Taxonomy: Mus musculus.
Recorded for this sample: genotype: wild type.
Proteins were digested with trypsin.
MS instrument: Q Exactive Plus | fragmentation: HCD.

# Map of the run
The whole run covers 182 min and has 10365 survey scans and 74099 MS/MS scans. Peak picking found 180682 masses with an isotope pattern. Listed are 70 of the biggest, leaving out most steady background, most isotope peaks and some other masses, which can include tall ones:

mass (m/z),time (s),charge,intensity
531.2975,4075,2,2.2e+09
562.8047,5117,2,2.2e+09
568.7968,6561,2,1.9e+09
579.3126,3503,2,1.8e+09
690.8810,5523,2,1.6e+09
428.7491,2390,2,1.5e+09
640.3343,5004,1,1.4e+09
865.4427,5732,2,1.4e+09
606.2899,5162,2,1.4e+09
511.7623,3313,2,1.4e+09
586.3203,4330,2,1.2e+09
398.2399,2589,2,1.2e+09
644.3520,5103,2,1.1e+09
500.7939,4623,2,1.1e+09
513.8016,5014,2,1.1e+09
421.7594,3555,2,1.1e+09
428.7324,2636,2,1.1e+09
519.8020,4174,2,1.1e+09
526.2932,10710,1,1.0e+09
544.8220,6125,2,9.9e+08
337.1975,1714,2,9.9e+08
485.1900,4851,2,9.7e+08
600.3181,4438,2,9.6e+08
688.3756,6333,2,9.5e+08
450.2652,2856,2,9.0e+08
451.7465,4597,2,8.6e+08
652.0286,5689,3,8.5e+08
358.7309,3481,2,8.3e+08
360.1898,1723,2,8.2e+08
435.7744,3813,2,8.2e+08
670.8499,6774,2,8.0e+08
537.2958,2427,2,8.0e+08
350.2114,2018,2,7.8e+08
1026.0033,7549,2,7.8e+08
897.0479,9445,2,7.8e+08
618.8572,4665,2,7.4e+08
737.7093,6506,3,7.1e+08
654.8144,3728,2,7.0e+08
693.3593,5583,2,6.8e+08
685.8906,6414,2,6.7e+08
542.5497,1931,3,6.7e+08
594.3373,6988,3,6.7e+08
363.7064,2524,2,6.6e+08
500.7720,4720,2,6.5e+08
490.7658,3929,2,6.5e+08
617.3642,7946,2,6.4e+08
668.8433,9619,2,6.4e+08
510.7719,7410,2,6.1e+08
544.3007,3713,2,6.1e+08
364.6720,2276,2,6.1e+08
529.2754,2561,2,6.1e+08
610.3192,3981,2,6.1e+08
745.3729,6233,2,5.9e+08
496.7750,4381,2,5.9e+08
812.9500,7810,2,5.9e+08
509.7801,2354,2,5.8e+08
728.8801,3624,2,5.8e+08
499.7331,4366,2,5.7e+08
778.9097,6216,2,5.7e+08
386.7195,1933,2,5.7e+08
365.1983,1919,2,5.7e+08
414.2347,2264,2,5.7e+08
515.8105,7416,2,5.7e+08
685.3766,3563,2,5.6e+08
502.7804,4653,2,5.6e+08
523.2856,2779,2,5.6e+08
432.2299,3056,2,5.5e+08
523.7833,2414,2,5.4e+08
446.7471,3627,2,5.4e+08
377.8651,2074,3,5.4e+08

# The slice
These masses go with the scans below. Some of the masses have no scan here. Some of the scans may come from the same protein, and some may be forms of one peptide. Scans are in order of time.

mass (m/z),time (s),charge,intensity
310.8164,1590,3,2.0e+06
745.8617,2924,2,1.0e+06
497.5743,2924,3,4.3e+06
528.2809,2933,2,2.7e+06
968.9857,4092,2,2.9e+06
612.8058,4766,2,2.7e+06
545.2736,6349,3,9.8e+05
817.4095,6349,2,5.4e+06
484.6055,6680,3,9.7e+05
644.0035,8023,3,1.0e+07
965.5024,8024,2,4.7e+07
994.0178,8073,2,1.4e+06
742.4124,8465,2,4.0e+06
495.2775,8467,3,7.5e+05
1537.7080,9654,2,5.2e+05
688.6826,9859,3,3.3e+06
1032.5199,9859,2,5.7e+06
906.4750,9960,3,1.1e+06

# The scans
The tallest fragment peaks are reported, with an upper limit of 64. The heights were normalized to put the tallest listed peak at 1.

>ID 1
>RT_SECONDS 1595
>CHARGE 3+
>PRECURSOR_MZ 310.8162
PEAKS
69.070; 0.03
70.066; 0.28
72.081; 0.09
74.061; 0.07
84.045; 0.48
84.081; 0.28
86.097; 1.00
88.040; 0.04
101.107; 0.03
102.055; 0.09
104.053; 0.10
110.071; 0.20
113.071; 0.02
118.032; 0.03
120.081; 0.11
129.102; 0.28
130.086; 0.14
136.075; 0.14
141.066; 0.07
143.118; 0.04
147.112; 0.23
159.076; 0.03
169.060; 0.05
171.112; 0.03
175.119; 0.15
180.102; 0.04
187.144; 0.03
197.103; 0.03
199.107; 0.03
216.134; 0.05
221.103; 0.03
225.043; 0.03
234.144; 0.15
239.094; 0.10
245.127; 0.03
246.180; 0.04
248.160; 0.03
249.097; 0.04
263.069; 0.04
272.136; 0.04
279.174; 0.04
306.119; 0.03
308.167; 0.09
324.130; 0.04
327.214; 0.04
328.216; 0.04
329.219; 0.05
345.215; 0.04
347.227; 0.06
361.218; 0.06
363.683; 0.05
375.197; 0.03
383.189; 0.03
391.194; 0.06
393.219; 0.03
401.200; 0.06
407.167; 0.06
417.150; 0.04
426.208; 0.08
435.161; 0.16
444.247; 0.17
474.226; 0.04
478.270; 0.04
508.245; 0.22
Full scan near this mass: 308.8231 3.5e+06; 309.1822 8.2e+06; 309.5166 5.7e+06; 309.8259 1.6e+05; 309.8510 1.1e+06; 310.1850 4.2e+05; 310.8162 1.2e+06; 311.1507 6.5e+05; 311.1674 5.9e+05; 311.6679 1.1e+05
Assignment: EGEHMLSK
How sure: firm
Protein: Synaptojanin-1 (Synj1, Q8CHC4)
Fragment annotation: y1 147.11 | y1^2 74.06 | y2 234.14 | y3 347.23 | y4 478.27 | y5^2 308.17 | y7^2 401.20 | y1-18 129.10 | y1-17 130.09 | y2-18 216.13 | y3-18 329.22 | y6-18^2 363.68 | b2-18 169.06 | b4-18 435.16 | a1 102.06 | a2 159.08 | internal GEH-18 306.12 | internal GEH 324.13 | imm E-18 84.05 | imm K-17 84.08 | imm L/I 86.10 | imm K 101.11 | imm M 104.05 | imm H 110.07

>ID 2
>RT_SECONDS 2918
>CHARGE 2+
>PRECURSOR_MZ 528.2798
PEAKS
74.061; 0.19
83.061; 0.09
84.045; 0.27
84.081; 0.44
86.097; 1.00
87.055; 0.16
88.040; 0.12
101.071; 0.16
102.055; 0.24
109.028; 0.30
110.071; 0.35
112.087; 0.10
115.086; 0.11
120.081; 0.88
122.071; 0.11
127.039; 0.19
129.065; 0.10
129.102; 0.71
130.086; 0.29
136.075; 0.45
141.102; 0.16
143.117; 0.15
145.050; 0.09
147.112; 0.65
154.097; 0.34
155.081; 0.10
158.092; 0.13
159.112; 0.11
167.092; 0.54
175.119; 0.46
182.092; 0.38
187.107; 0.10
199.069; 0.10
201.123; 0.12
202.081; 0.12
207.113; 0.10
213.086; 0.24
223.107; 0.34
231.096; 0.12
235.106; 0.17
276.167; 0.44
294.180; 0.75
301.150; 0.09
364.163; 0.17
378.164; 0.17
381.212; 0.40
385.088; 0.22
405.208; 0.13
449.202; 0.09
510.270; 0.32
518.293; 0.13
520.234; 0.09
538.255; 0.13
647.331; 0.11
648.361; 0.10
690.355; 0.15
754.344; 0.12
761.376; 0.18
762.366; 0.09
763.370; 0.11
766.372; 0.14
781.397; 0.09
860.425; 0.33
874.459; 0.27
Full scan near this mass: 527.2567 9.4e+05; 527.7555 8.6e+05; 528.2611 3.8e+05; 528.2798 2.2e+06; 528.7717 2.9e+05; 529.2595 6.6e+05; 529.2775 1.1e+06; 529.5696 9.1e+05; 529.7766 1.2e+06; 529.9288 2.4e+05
Assignment: KLFEFDTR
How sure: good
Protein: WD repeat domain phosphoinositide-interacting protein 4 (Wdr45, Q91VM3)
Fragment annotation: y1 175.12 | y2 276.17 | y4 538.26 | b4 518.29 | y1-17 158.09 | b6-17 763.37 | imm T 74.06 | imm E-18 84.05 | imm K-17 84.08 | imm L/I 86.10 | imm D 88.04 | imm E 102.06 | imm R-17 112.09 | imm F 120.08

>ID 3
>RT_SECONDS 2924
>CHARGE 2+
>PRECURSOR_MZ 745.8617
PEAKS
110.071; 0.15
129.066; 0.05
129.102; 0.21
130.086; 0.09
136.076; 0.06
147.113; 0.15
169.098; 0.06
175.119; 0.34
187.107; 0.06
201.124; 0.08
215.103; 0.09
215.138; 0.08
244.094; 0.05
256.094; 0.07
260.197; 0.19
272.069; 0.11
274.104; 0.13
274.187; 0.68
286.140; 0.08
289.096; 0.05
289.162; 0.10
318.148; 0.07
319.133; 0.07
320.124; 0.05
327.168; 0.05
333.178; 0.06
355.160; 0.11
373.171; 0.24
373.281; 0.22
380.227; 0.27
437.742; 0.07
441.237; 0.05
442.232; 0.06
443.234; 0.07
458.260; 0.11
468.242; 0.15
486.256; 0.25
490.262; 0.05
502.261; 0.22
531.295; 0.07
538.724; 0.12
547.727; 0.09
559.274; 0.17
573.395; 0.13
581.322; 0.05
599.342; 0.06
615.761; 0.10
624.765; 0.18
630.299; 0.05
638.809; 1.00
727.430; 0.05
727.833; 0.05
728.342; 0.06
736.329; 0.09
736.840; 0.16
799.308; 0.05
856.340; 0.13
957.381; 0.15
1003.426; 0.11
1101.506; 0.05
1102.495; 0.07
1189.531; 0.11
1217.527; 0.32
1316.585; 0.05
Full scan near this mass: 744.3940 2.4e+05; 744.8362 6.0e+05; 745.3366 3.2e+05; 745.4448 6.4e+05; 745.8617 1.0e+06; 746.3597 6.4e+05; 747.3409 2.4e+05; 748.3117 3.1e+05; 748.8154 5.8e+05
Assignment: VDASDEDRISEVR
How sure: firm
Protein: Synaptojanin-1 (Synj1, Q8CHC4)
Fragment annotation: y1 175.12 | y2 274.19 | y4 490.26 | y6^2 380.23 | y7^2 437.74 | y8^2 502.26 | y11^2 638.81 | b2 215.10 | b3 286.14 | b4 373.17 | b11 1217.53 | b12 1316.59 | y9-17 1101.51 | y11-17^2 630.30 | b4-18 355.16 | a2 187.11 | a11 1189.53 | internal IS 201.12 | internal DAS-18 256.09 | internal DAS 274.10

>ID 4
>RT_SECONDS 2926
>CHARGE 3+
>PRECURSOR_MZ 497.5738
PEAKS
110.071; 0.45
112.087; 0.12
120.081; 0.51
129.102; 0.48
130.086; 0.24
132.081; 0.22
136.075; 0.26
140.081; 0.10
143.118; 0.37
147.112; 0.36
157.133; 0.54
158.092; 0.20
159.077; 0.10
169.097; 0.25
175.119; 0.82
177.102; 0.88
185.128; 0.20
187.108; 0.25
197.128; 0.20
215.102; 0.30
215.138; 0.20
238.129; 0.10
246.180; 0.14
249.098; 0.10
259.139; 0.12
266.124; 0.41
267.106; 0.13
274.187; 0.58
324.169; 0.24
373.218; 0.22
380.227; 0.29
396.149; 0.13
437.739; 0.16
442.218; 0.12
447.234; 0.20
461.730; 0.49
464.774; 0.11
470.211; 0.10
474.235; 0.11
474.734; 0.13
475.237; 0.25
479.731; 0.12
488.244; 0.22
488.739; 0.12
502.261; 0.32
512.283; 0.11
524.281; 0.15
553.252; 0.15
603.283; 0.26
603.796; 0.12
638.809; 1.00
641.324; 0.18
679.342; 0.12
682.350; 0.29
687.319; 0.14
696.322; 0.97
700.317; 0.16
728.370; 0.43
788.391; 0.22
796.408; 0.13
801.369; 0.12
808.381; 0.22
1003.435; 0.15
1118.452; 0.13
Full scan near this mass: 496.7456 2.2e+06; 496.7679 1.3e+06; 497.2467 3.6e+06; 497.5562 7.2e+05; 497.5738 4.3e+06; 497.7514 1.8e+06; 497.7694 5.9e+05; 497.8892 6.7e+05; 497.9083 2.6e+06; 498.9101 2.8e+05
Same neutral mass as scan 3, in a different charge state and at about the same time. Recurring here: scan 3's b2, y1, y2, y6^2, y7^2, y8^2 and y11^2.
Assignment: VDASDEDRISEVR
How sure: firm
Protein: Synaptojanin-1 (Synj1, Q8CHC4)
Fragment annotation: y1 175.12 | y2 274.19 | y6^2 380.23 | y7^2 437.74 | y8^2 502.26 | y11^2 638.81 | y12^2 696.32 | b2 215.10 | y1-17 158.09 | y12-18^2 687.32 | a2 187.11 | imm R-17 112.09

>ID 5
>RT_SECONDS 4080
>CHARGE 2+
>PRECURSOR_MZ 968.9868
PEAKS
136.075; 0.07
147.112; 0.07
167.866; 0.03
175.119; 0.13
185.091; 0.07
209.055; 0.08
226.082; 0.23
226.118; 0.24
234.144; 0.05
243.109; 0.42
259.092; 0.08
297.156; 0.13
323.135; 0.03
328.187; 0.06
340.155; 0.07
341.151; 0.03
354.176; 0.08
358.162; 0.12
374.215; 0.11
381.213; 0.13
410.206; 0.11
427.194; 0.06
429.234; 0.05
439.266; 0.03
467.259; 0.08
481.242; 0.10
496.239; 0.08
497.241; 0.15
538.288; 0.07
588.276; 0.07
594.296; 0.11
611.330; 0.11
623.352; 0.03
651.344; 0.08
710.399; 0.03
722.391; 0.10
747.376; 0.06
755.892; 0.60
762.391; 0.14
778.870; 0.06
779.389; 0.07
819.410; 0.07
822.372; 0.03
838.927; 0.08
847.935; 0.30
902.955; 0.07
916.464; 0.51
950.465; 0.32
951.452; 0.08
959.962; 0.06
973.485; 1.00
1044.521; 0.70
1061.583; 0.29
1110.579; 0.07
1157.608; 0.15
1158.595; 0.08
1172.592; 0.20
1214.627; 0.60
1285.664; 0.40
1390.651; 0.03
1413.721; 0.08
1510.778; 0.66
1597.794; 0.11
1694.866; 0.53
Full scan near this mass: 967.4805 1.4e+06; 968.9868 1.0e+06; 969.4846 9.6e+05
Assignment: NQPSPQAGLAGPGPAGYGAAR
How sure: firm
Protein: Synaptojanin-1 (Synj1, Q8CHC4)
Fragment annotation: y1 175.12 | y4 374.22 | y6 594.30 | y8 762.39 | y9 819.41 | y10 916.46 | y11 973.49 | y12 1044.52 | y13 1157.61 | y14 1214.63 | y15 1285.66 | y16 1413.72 | y17 1510.78 | y17^2 755.89 | y18 1597.79 | y19 1694.87 | y19^2 847.94 | b2 243.11 | b4 427.19 | y17-17^2 747.38 | y19-18^2 838.93 | y20-18^2 902.96 | b2-17 226.08 | b3-17 323.14 | internal PS 185.09 | internal QP 226.12 | internal PQA 297.16 | internal PQAG 354.18 | internal QPSP 410.21 | internal PQAGL 467.26 | internal PSPQA 481.24 | imm Y 136.08

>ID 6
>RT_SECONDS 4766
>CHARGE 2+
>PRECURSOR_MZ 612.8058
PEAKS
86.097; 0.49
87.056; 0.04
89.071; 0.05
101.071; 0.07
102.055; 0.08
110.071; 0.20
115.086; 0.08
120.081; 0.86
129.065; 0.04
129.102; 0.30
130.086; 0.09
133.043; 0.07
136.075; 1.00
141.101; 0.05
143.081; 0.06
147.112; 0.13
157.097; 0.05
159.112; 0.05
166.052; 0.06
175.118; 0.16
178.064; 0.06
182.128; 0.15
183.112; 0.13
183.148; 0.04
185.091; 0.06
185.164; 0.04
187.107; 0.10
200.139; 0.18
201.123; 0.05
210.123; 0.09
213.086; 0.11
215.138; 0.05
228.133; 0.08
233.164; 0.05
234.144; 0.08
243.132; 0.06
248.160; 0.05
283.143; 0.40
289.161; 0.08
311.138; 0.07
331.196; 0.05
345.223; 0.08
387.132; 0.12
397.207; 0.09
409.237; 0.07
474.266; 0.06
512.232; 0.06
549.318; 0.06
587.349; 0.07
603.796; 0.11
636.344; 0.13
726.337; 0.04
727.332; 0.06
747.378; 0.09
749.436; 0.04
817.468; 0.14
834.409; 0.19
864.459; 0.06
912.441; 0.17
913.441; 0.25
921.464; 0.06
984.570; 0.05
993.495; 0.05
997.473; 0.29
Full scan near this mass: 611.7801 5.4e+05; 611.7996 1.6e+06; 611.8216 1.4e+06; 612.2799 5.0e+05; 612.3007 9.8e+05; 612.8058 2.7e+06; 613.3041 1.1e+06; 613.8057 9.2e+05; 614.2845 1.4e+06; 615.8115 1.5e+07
Assignment: QVYSC[+57.0215]LEGLR
How sure: firm
Protein: Mitochondrial potassium channel (Ccdc51, Q3URS9)
Fragment annotation: y1 175.12 | y3 345.22 | y4 474.27 | y5 587.35 | y6 747.38 | y7 834.41 | y8 997.47 | b2 228.13 | b2-18 210.12 | a1 101.07 | a2 200.14 | precursor-18^2 603.80 | imm L/I 86.10 | imm E 102.06 | imm C(cam) 133.04 | imm Y 136.08

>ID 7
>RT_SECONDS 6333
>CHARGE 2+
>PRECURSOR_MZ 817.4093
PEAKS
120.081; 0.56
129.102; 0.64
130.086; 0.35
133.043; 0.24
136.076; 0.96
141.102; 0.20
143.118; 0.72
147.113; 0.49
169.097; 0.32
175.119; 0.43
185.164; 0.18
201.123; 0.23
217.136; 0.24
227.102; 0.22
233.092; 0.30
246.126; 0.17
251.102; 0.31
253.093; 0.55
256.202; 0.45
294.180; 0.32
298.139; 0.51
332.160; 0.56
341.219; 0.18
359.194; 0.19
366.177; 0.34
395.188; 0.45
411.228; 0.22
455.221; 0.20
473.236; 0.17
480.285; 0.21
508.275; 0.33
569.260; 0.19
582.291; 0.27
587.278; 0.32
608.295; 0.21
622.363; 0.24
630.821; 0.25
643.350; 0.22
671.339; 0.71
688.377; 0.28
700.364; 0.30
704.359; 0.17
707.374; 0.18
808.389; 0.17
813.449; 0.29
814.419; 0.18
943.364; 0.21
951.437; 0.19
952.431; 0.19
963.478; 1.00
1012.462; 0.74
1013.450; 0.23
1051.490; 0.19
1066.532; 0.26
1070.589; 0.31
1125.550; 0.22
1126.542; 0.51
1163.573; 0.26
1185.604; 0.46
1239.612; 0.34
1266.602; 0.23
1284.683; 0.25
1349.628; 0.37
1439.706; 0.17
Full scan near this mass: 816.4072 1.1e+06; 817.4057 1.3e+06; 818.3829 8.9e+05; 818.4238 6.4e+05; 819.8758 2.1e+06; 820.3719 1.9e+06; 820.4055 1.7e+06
Assignment: PPAELYPEDINTFK
How sure: firm
Protein: MICOS complex subunit Mic60 (Immt, Q8CAQ8)
Fragment annotation: y1 147.11 | y2 294.18 | y5 622.36 | y8 963.48 | y9 1126.54 | y12 1439.71 | b4 395.19 | b5 508.28 | b6 671.34 | b9 1012.46 | b10 1125.55 | y1-18 129.10 | y1-17 130.09 | y8-18^2 473.24 | a5 480.29 | internal PAE 298.14 | internal PEDIN 569.26 | imm F 120.08 | imm Y 136.08

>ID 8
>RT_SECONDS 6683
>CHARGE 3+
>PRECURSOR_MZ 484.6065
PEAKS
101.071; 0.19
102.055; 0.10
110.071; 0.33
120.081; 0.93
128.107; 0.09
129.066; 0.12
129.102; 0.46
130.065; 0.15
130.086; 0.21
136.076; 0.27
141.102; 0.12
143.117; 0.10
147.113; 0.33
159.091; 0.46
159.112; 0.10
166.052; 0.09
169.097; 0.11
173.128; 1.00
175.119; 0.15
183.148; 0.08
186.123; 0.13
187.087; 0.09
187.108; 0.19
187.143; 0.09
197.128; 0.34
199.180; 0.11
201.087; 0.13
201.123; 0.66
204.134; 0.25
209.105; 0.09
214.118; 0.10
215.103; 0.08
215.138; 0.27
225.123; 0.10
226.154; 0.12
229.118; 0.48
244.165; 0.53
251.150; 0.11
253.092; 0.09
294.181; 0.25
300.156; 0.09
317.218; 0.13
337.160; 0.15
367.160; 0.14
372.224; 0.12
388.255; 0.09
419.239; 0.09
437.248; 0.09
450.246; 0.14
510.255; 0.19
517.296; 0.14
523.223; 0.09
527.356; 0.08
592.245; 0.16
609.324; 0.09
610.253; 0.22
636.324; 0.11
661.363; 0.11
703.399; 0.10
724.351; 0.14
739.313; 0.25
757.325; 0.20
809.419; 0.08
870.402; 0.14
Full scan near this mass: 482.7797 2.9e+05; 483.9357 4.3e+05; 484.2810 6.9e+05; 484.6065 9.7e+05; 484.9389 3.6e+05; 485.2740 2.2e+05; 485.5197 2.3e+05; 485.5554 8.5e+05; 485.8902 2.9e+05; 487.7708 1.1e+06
Assignment: no confident match

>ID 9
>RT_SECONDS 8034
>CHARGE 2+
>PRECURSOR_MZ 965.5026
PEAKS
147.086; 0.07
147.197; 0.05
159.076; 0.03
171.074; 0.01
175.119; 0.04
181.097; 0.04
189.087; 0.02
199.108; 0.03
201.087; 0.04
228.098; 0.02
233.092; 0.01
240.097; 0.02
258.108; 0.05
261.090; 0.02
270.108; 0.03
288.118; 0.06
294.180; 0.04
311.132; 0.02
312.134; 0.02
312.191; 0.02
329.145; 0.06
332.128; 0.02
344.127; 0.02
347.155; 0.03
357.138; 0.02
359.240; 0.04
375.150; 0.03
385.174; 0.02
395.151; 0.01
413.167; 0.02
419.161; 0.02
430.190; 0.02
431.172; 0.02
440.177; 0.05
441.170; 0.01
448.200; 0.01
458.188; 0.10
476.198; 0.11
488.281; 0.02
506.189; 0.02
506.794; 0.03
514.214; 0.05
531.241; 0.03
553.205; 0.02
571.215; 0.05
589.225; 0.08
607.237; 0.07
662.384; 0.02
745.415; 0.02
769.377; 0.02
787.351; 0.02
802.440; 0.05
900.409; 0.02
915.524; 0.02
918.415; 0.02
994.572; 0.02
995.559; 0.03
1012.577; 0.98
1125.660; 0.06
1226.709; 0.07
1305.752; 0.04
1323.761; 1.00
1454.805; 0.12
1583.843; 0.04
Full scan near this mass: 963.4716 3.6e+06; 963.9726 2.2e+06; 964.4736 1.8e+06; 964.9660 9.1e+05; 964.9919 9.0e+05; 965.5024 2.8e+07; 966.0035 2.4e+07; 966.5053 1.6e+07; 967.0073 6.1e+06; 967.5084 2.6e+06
Assignment: TSSAEMPTIPLGSAVEAIR
How sure: firm
Protein: MICOS complex subunit Mic60 (Immt, Q8CAQ8)
Fragment annotation: y1 175.12 | y3 359.24 | y4 488.28 | y7 745.42 | y8 802.44 | y9 915.52 | y10 1012.58 | y10^2 506.79 | y11 1125.66 | y12 1226.71 | y13 1323.76 | y13^2 662.38 | y14 1454.81 | y15 1583.84 | b2 189.09 | b4 347.16 | b5 476.20 | b6 607.24 | b9 918.42 | y10-18 994.57 | y10-17 995.56 | y13-18 1305.75 | b2-18 171.07 | b3-18 258.11 | b4-18 329.15 | b5-18 458.19 | b6-18 589.23 | b9-18 900.41 | a5 448.20 | internal SA 159.08 | internal PT-18 181.10 | internal PT 199.11 | internal AE 201.09 | internal EM 261.09 | internal SAE-18 270.11 | internal SAE 288.12 | internal PTI-18 294.18 | internal PTI 312.19 | internal AEM 332.13 | internal SSAE 375.15 | internal SAEM 419.16

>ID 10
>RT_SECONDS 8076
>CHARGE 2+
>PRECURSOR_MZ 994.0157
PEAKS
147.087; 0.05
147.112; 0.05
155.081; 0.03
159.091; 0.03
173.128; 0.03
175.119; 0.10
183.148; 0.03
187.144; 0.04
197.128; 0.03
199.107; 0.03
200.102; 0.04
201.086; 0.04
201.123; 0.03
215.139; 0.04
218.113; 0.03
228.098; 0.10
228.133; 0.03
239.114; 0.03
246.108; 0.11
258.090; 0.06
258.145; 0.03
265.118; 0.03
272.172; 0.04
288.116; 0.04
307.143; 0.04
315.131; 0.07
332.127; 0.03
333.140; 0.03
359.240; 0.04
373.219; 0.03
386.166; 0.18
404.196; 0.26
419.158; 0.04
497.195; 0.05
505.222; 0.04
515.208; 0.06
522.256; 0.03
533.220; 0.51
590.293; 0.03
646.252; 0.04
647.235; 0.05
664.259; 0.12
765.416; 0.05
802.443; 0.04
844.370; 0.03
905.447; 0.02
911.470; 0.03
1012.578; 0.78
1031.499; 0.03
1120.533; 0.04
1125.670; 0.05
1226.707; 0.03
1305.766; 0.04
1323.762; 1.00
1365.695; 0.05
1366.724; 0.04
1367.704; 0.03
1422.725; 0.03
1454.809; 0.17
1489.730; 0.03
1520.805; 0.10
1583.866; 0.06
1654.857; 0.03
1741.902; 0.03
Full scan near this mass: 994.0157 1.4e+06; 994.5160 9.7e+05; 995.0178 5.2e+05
Compared with scan 9, this peptide measures about 57.03 Da heavier. Recurring here: that scan's y1, y3, y8, y10, y11, y12, y13 and y14. Shifted by that mass: that scan's b2 to 246.11, b5 to 533.22, b6 to 664.26.
Assignment: [+57.0215]-TSSAEMPTIPLGSAVEAIR
How sure: fair
Protein: MICOS complex subunit Mic60 (Immt, Q8CAQ8), if the peptide is right
Fragment annotation: y1 175.12 | y3 359.24 | y8 802.44 | y10 1012.58 | y11 1125.67 | y12 1226.71 | y13 1323.76 | y14 1454.81 | y17 1741.90 | b2 246.11 | b3 333.14 | b5 533.22 | b6 664.26 | y13-18 1305.77 | b2-18 228.10 | b3-18 315.13 | b4-18 386.17 | b5-18 515.21 | b6-18 646.25 | a2 218.11 | a5 505.22 | internal TI-28 187.14 | internal TI-18 197.13 | internal PT 199.11 | internal AE 201.09 | internal TI 215.14 | internal LGS 258.15 | internal SAE 288.12 | internal AEM 332.13 | internal SAEM 419.16

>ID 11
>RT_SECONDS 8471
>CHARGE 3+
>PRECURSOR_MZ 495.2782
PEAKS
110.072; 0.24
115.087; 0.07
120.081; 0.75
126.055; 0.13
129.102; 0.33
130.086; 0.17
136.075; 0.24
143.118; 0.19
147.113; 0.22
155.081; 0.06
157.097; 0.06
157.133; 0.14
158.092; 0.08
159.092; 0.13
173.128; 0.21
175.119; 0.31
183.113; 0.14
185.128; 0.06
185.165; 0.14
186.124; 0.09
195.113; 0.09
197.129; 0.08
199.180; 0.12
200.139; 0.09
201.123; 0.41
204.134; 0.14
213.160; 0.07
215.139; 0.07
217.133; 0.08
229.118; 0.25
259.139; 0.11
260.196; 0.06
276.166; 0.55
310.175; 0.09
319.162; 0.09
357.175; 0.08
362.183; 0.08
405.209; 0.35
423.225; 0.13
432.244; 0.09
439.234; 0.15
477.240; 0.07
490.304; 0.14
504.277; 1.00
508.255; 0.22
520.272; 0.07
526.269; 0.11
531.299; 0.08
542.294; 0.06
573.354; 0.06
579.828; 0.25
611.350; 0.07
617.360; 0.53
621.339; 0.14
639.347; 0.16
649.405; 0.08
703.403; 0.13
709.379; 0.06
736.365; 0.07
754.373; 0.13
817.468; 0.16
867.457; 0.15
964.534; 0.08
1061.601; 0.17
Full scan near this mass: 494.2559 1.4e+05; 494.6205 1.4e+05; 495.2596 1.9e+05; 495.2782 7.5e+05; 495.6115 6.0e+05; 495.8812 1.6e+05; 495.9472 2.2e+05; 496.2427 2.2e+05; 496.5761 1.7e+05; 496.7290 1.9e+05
Assignment: LDPPPFSLIVETR
How sure: firm
Protein: Synaptojanin-1 (Synj1, Q8CHC4)
Fragment annotation: y1 175.12 | y2 276.17 | y3 405.21 | y4 504.28 | y5 617.36 | y7 817.47 | y8 964.53 | y9 1061.60 | y9^2 531.30 | y10^2 579.83 | b2 229.12 | b4 423.23 | b5 520.27 | b7 754.37 | b8 867.46 | y1-17 158.09 | y2-17 259.14 | b7-18 736.37 | a2 201.12 | internal IV-28 185.17 | internal PP 195.11 | internal IV 213.16 | internal PPPF 439.23 | internal PPFSL 542.29 | internal PPPFSL 639.35 | imm F 120.08

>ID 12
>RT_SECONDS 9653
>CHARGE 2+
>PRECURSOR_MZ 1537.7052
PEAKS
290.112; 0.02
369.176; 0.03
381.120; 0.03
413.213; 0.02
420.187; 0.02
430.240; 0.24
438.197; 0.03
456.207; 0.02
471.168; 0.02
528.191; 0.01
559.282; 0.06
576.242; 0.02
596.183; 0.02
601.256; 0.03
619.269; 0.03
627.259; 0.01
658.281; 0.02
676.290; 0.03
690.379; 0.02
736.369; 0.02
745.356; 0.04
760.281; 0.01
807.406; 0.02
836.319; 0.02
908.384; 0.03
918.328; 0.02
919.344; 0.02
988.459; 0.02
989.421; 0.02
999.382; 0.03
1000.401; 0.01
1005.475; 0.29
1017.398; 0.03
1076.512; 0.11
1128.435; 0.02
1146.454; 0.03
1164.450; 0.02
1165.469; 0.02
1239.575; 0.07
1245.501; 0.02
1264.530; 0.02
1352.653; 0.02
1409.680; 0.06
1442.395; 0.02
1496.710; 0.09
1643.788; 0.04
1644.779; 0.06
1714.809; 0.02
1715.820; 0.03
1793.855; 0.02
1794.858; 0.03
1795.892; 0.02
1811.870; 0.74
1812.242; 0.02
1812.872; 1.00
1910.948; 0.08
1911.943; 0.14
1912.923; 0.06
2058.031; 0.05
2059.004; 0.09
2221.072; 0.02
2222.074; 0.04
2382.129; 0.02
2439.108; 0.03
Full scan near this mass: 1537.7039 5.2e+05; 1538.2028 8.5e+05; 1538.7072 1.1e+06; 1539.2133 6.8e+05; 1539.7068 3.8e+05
Assignment: EVGTSYGC[+57.0215]YFVPAFSGLYAPYWEPSAR
How sure: firm
Protein: Glycerol kinase (Gk, Q64516) (or a close relative)
Fragment annotation: y4 430.24 | y5 559.28 | y6 745.36 | y8 1005.48 | y9 1076.51 | y10 1239.58 | y11 1352.65 | y12 1409.68 | y13 1496.71 | y14 1643.79 | y15 1714.81 | y16 1811.87 | y17 1910.95 | y19 2221.07 | b9 1017.40 | b10 1164.45 | y4-17 413.21 | y8-17 988.46 | y16-18 1793.86 | y16-17 1794.86 | b4-18 369.18 | b5-18 456.21 | b6-18 619.27 | b7-18 676.29 | b8-18 836.32 | b9-18 999.38 | b10-18 1146.45 | internal YGC[+57.0215] 381.12 | internal C[+57.0215]YF 471.17 | internal GC[+57.0215]YF 528.19 | internal PYWE 576.24 | y14 13C 1644.78 | y15 13C 1715.82 | y16 13C 1812.87 | y17 13C 1911.94 | y19 13C 2222.07

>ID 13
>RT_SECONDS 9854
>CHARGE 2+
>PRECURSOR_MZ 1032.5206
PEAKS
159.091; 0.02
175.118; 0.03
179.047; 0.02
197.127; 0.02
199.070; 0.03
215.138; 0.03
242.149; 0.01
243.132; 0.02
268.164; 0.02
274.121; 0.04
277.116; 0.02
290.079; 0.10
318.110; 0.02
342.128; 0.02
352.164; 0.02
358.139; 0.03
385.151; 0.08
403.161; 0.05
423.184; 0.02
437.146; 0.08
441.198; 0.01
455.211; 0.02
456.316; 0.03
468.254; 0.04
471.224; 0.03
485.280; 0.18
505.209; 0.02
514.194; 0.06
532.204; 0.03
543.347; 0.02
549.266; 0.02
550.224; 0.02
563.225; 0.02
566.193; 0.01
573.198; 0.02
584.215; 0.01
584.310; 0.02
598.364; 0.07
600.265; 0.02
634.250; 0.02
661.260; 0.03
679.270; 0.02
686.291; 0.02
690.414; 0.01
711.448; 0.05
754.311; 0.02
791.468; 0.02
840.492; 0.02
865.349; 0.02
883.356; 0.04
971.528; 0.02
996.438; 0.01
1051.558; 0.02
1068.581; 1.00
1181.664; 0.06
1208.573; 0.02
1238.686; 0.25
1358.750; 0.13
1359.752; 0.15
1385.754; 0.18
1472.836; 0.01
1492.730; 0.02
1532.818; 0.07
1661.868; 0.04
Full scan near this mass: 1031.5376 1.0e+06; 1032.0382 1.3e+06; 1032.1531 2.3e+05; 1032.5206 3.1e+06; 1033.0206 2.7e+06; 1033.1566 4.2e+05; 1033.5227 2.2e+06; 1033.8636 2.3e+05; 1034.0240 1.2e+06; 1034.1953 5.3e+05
Assignment: ELC[+57.0215]EFFGIPMEILPNVR
How sure: firm
Protein: Glycerol kinase (Gk, Q64516)
Fragment annotation: y1 175.12 | y4 485.28 | y5 598.36 | y6 711.45 | y7 840.49 | y8 971.53 | y9 1068.58 | y10 1181.66 | y11 1238.69 | y12 1385.75 | y13 1532.82 | y14 1661.87 | b2 243.13 | b3 403.16 | b4 532.20 | b5 679.27 | b7 883.36 | b8 996.44 | y4-17 468.25 | y9-17 1051.56 | b3-18 385.15 | b4-18 514.19 | b5-18 661.26 | b7-18 865.35 | a2 215.14 | internal GIP 268.16 | internal LC[+57.0215] 274.12 | internal EF 277.12 | internal C[+57.0215]E 290.08 | internal FFG 352.16 | internal PME 358.14 | internal C[+57.0215]EF 437.15 | internal IPME 471.22 | internal C[+57.0215]EFF 584.22 | internal PMEIL 584.31

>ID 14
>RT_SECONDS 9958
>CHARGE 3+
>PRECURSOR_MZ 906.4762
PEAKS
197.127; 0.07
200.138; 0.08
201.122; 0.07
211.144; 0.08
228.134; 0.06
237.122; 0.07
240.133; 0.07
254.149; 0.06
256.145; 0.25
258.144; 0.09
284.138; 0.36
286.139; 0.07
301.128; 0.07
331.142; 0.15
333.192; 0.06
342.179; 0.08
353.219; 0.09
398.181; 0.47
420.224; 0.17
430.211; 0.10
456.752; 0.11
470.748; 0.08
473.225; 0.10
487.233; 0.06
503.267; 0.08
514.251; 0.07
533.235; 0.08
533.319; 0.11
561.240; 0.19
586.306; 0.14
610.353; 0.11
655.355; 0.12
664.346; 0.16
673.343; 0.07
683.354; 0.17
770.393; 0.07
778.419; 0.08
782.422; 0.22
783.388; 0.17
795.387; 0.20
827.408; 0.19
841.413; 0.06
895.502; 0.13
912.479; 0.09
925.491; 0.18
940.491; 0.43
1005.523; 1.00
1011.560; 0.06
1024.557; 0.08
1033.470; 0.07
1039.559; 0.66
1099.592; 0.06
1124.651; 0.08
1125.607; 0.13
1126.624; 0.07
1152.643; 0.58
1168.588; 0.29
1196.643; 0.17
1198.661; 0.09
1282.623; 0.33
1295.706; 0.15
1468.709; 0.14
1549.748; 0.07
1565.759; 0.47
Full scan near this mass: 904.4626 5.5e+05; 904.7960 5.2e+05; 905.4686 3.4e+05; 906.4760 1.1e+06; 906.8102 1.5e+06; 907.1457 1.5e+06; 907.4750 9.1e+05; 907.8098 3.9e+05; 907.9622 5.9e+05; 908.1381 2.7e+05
Assignment: KEPVGVC[+57.0215]GIVIPWNYPLMMLSWK
How sure: firm
Protein: Cytosolic 10-formyltetrahydrofolate dehydrogenase (Aldh1l1, Q8R0Y6)
Fragment annotation: y2 333.19 | y3 420.22 | y5 664.35 | y6 795.39 | y8 1005.52 | y8^2 503.27 | y9 1168.59 | y10 1282.62 | y11 1468.71 | y12 1565.76 | y12^2 783.39 | b2 258.14 | b5^2 256.15 | b6 610.35 | b7 770.39 | b8 827.41 | b9 940.49 | b9^2 470.75 | b10 1039.56 | b11 1152.64 | b2-18 240.13 | a10 1011.56 | a11 1124.65 | internal PV 197.13 | internal LS 201.12 | internal IP 211.14 | internal PVG 254.15 | internal PW 284.14 | internal WN 301.13 | internal C[+57.0215]GI 331.14 | internal PVGV 353.22 | internal PWN 398.18 | internal VC[+57.0215]GI 430.21 | internal PLMM 473.23 | internal PWNY 561.24 | internal PLMML 586.31 | internal PLMMLS 673.34

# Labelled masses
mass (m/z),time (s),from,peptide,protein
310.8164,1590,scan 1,EGEHMLSK,Synj1
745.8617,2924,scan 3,VDASDEDRISEVR,Synj1
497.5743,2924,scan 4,VDASDEDRISEVR,Synj1
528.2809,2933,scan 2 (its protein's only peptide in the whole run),KLFEFDTR,Wdr45 (rests on one peptide)
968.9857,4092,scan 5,NQPSPQAGLAGPGPAGYGAAR,Synj1
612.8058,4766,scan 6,QVYSC[+57.0215]LEGLR,Ccdc51
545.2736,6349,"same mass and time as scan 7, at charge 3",PPAELYPEDINTFK,Immt
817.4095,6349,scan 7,PPAELYPEDINTFK,Immt
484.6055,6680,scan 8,unknown,-
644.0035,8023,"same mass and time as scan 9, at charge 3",TSSAEMPTIPLGSAVEAIR,Immt
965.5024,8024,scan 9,TSSAEMPTIPLGSAVEAIR,Immt
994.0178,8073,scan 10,[+57.0215]-TSSAEMPTIPLGSAVEAIR (uncertain),"Immt, if the peptide is right"
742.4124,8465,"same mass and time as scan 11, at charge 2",LDPPPFSLIVETR,Synj1
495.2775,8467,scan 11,LDPPPFSLIVETR,Synj1
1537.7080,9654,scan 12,EVGTSYGC[+57.0215]YFVPAFSGLYAPYWEPSAR,Gk (or a close relative)
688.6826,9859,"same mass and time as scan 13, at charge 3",ELC[+57.0215]EFFGIPMEILPNVR,Gk
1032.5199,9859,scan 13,ELC[+57.0215]EFFGIPMEILPNVR,Gk
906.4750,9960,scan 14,KEPVGVC[+57.0215]GIVIPWNYPLMMLSWK,Aldh1l1

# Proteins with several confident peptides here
- Scans 1, 3, 4, 5 and 11: 4 peptides of Synaptojanin-1 (Synj1, Q8CHC4). These scans cover residues 13-25, 108-120, 306-313 and 1172-1192 of its 1574 residues.
- Scans 7 and 9: 2 peptides of MICOS complex subunit Mic60 (Immt, Q8CAQ8). These scans cover residues 581-599 and 675-688 of its 757 residues. Scan 10 may belong here too.
- Scans 12 and 13: 2 peptides of Glycerol kinase (Gk, Q64516). These scans cover residues 218-234 and 357-383 of its 559 residues. 1 of the peptides could also come from a close relative.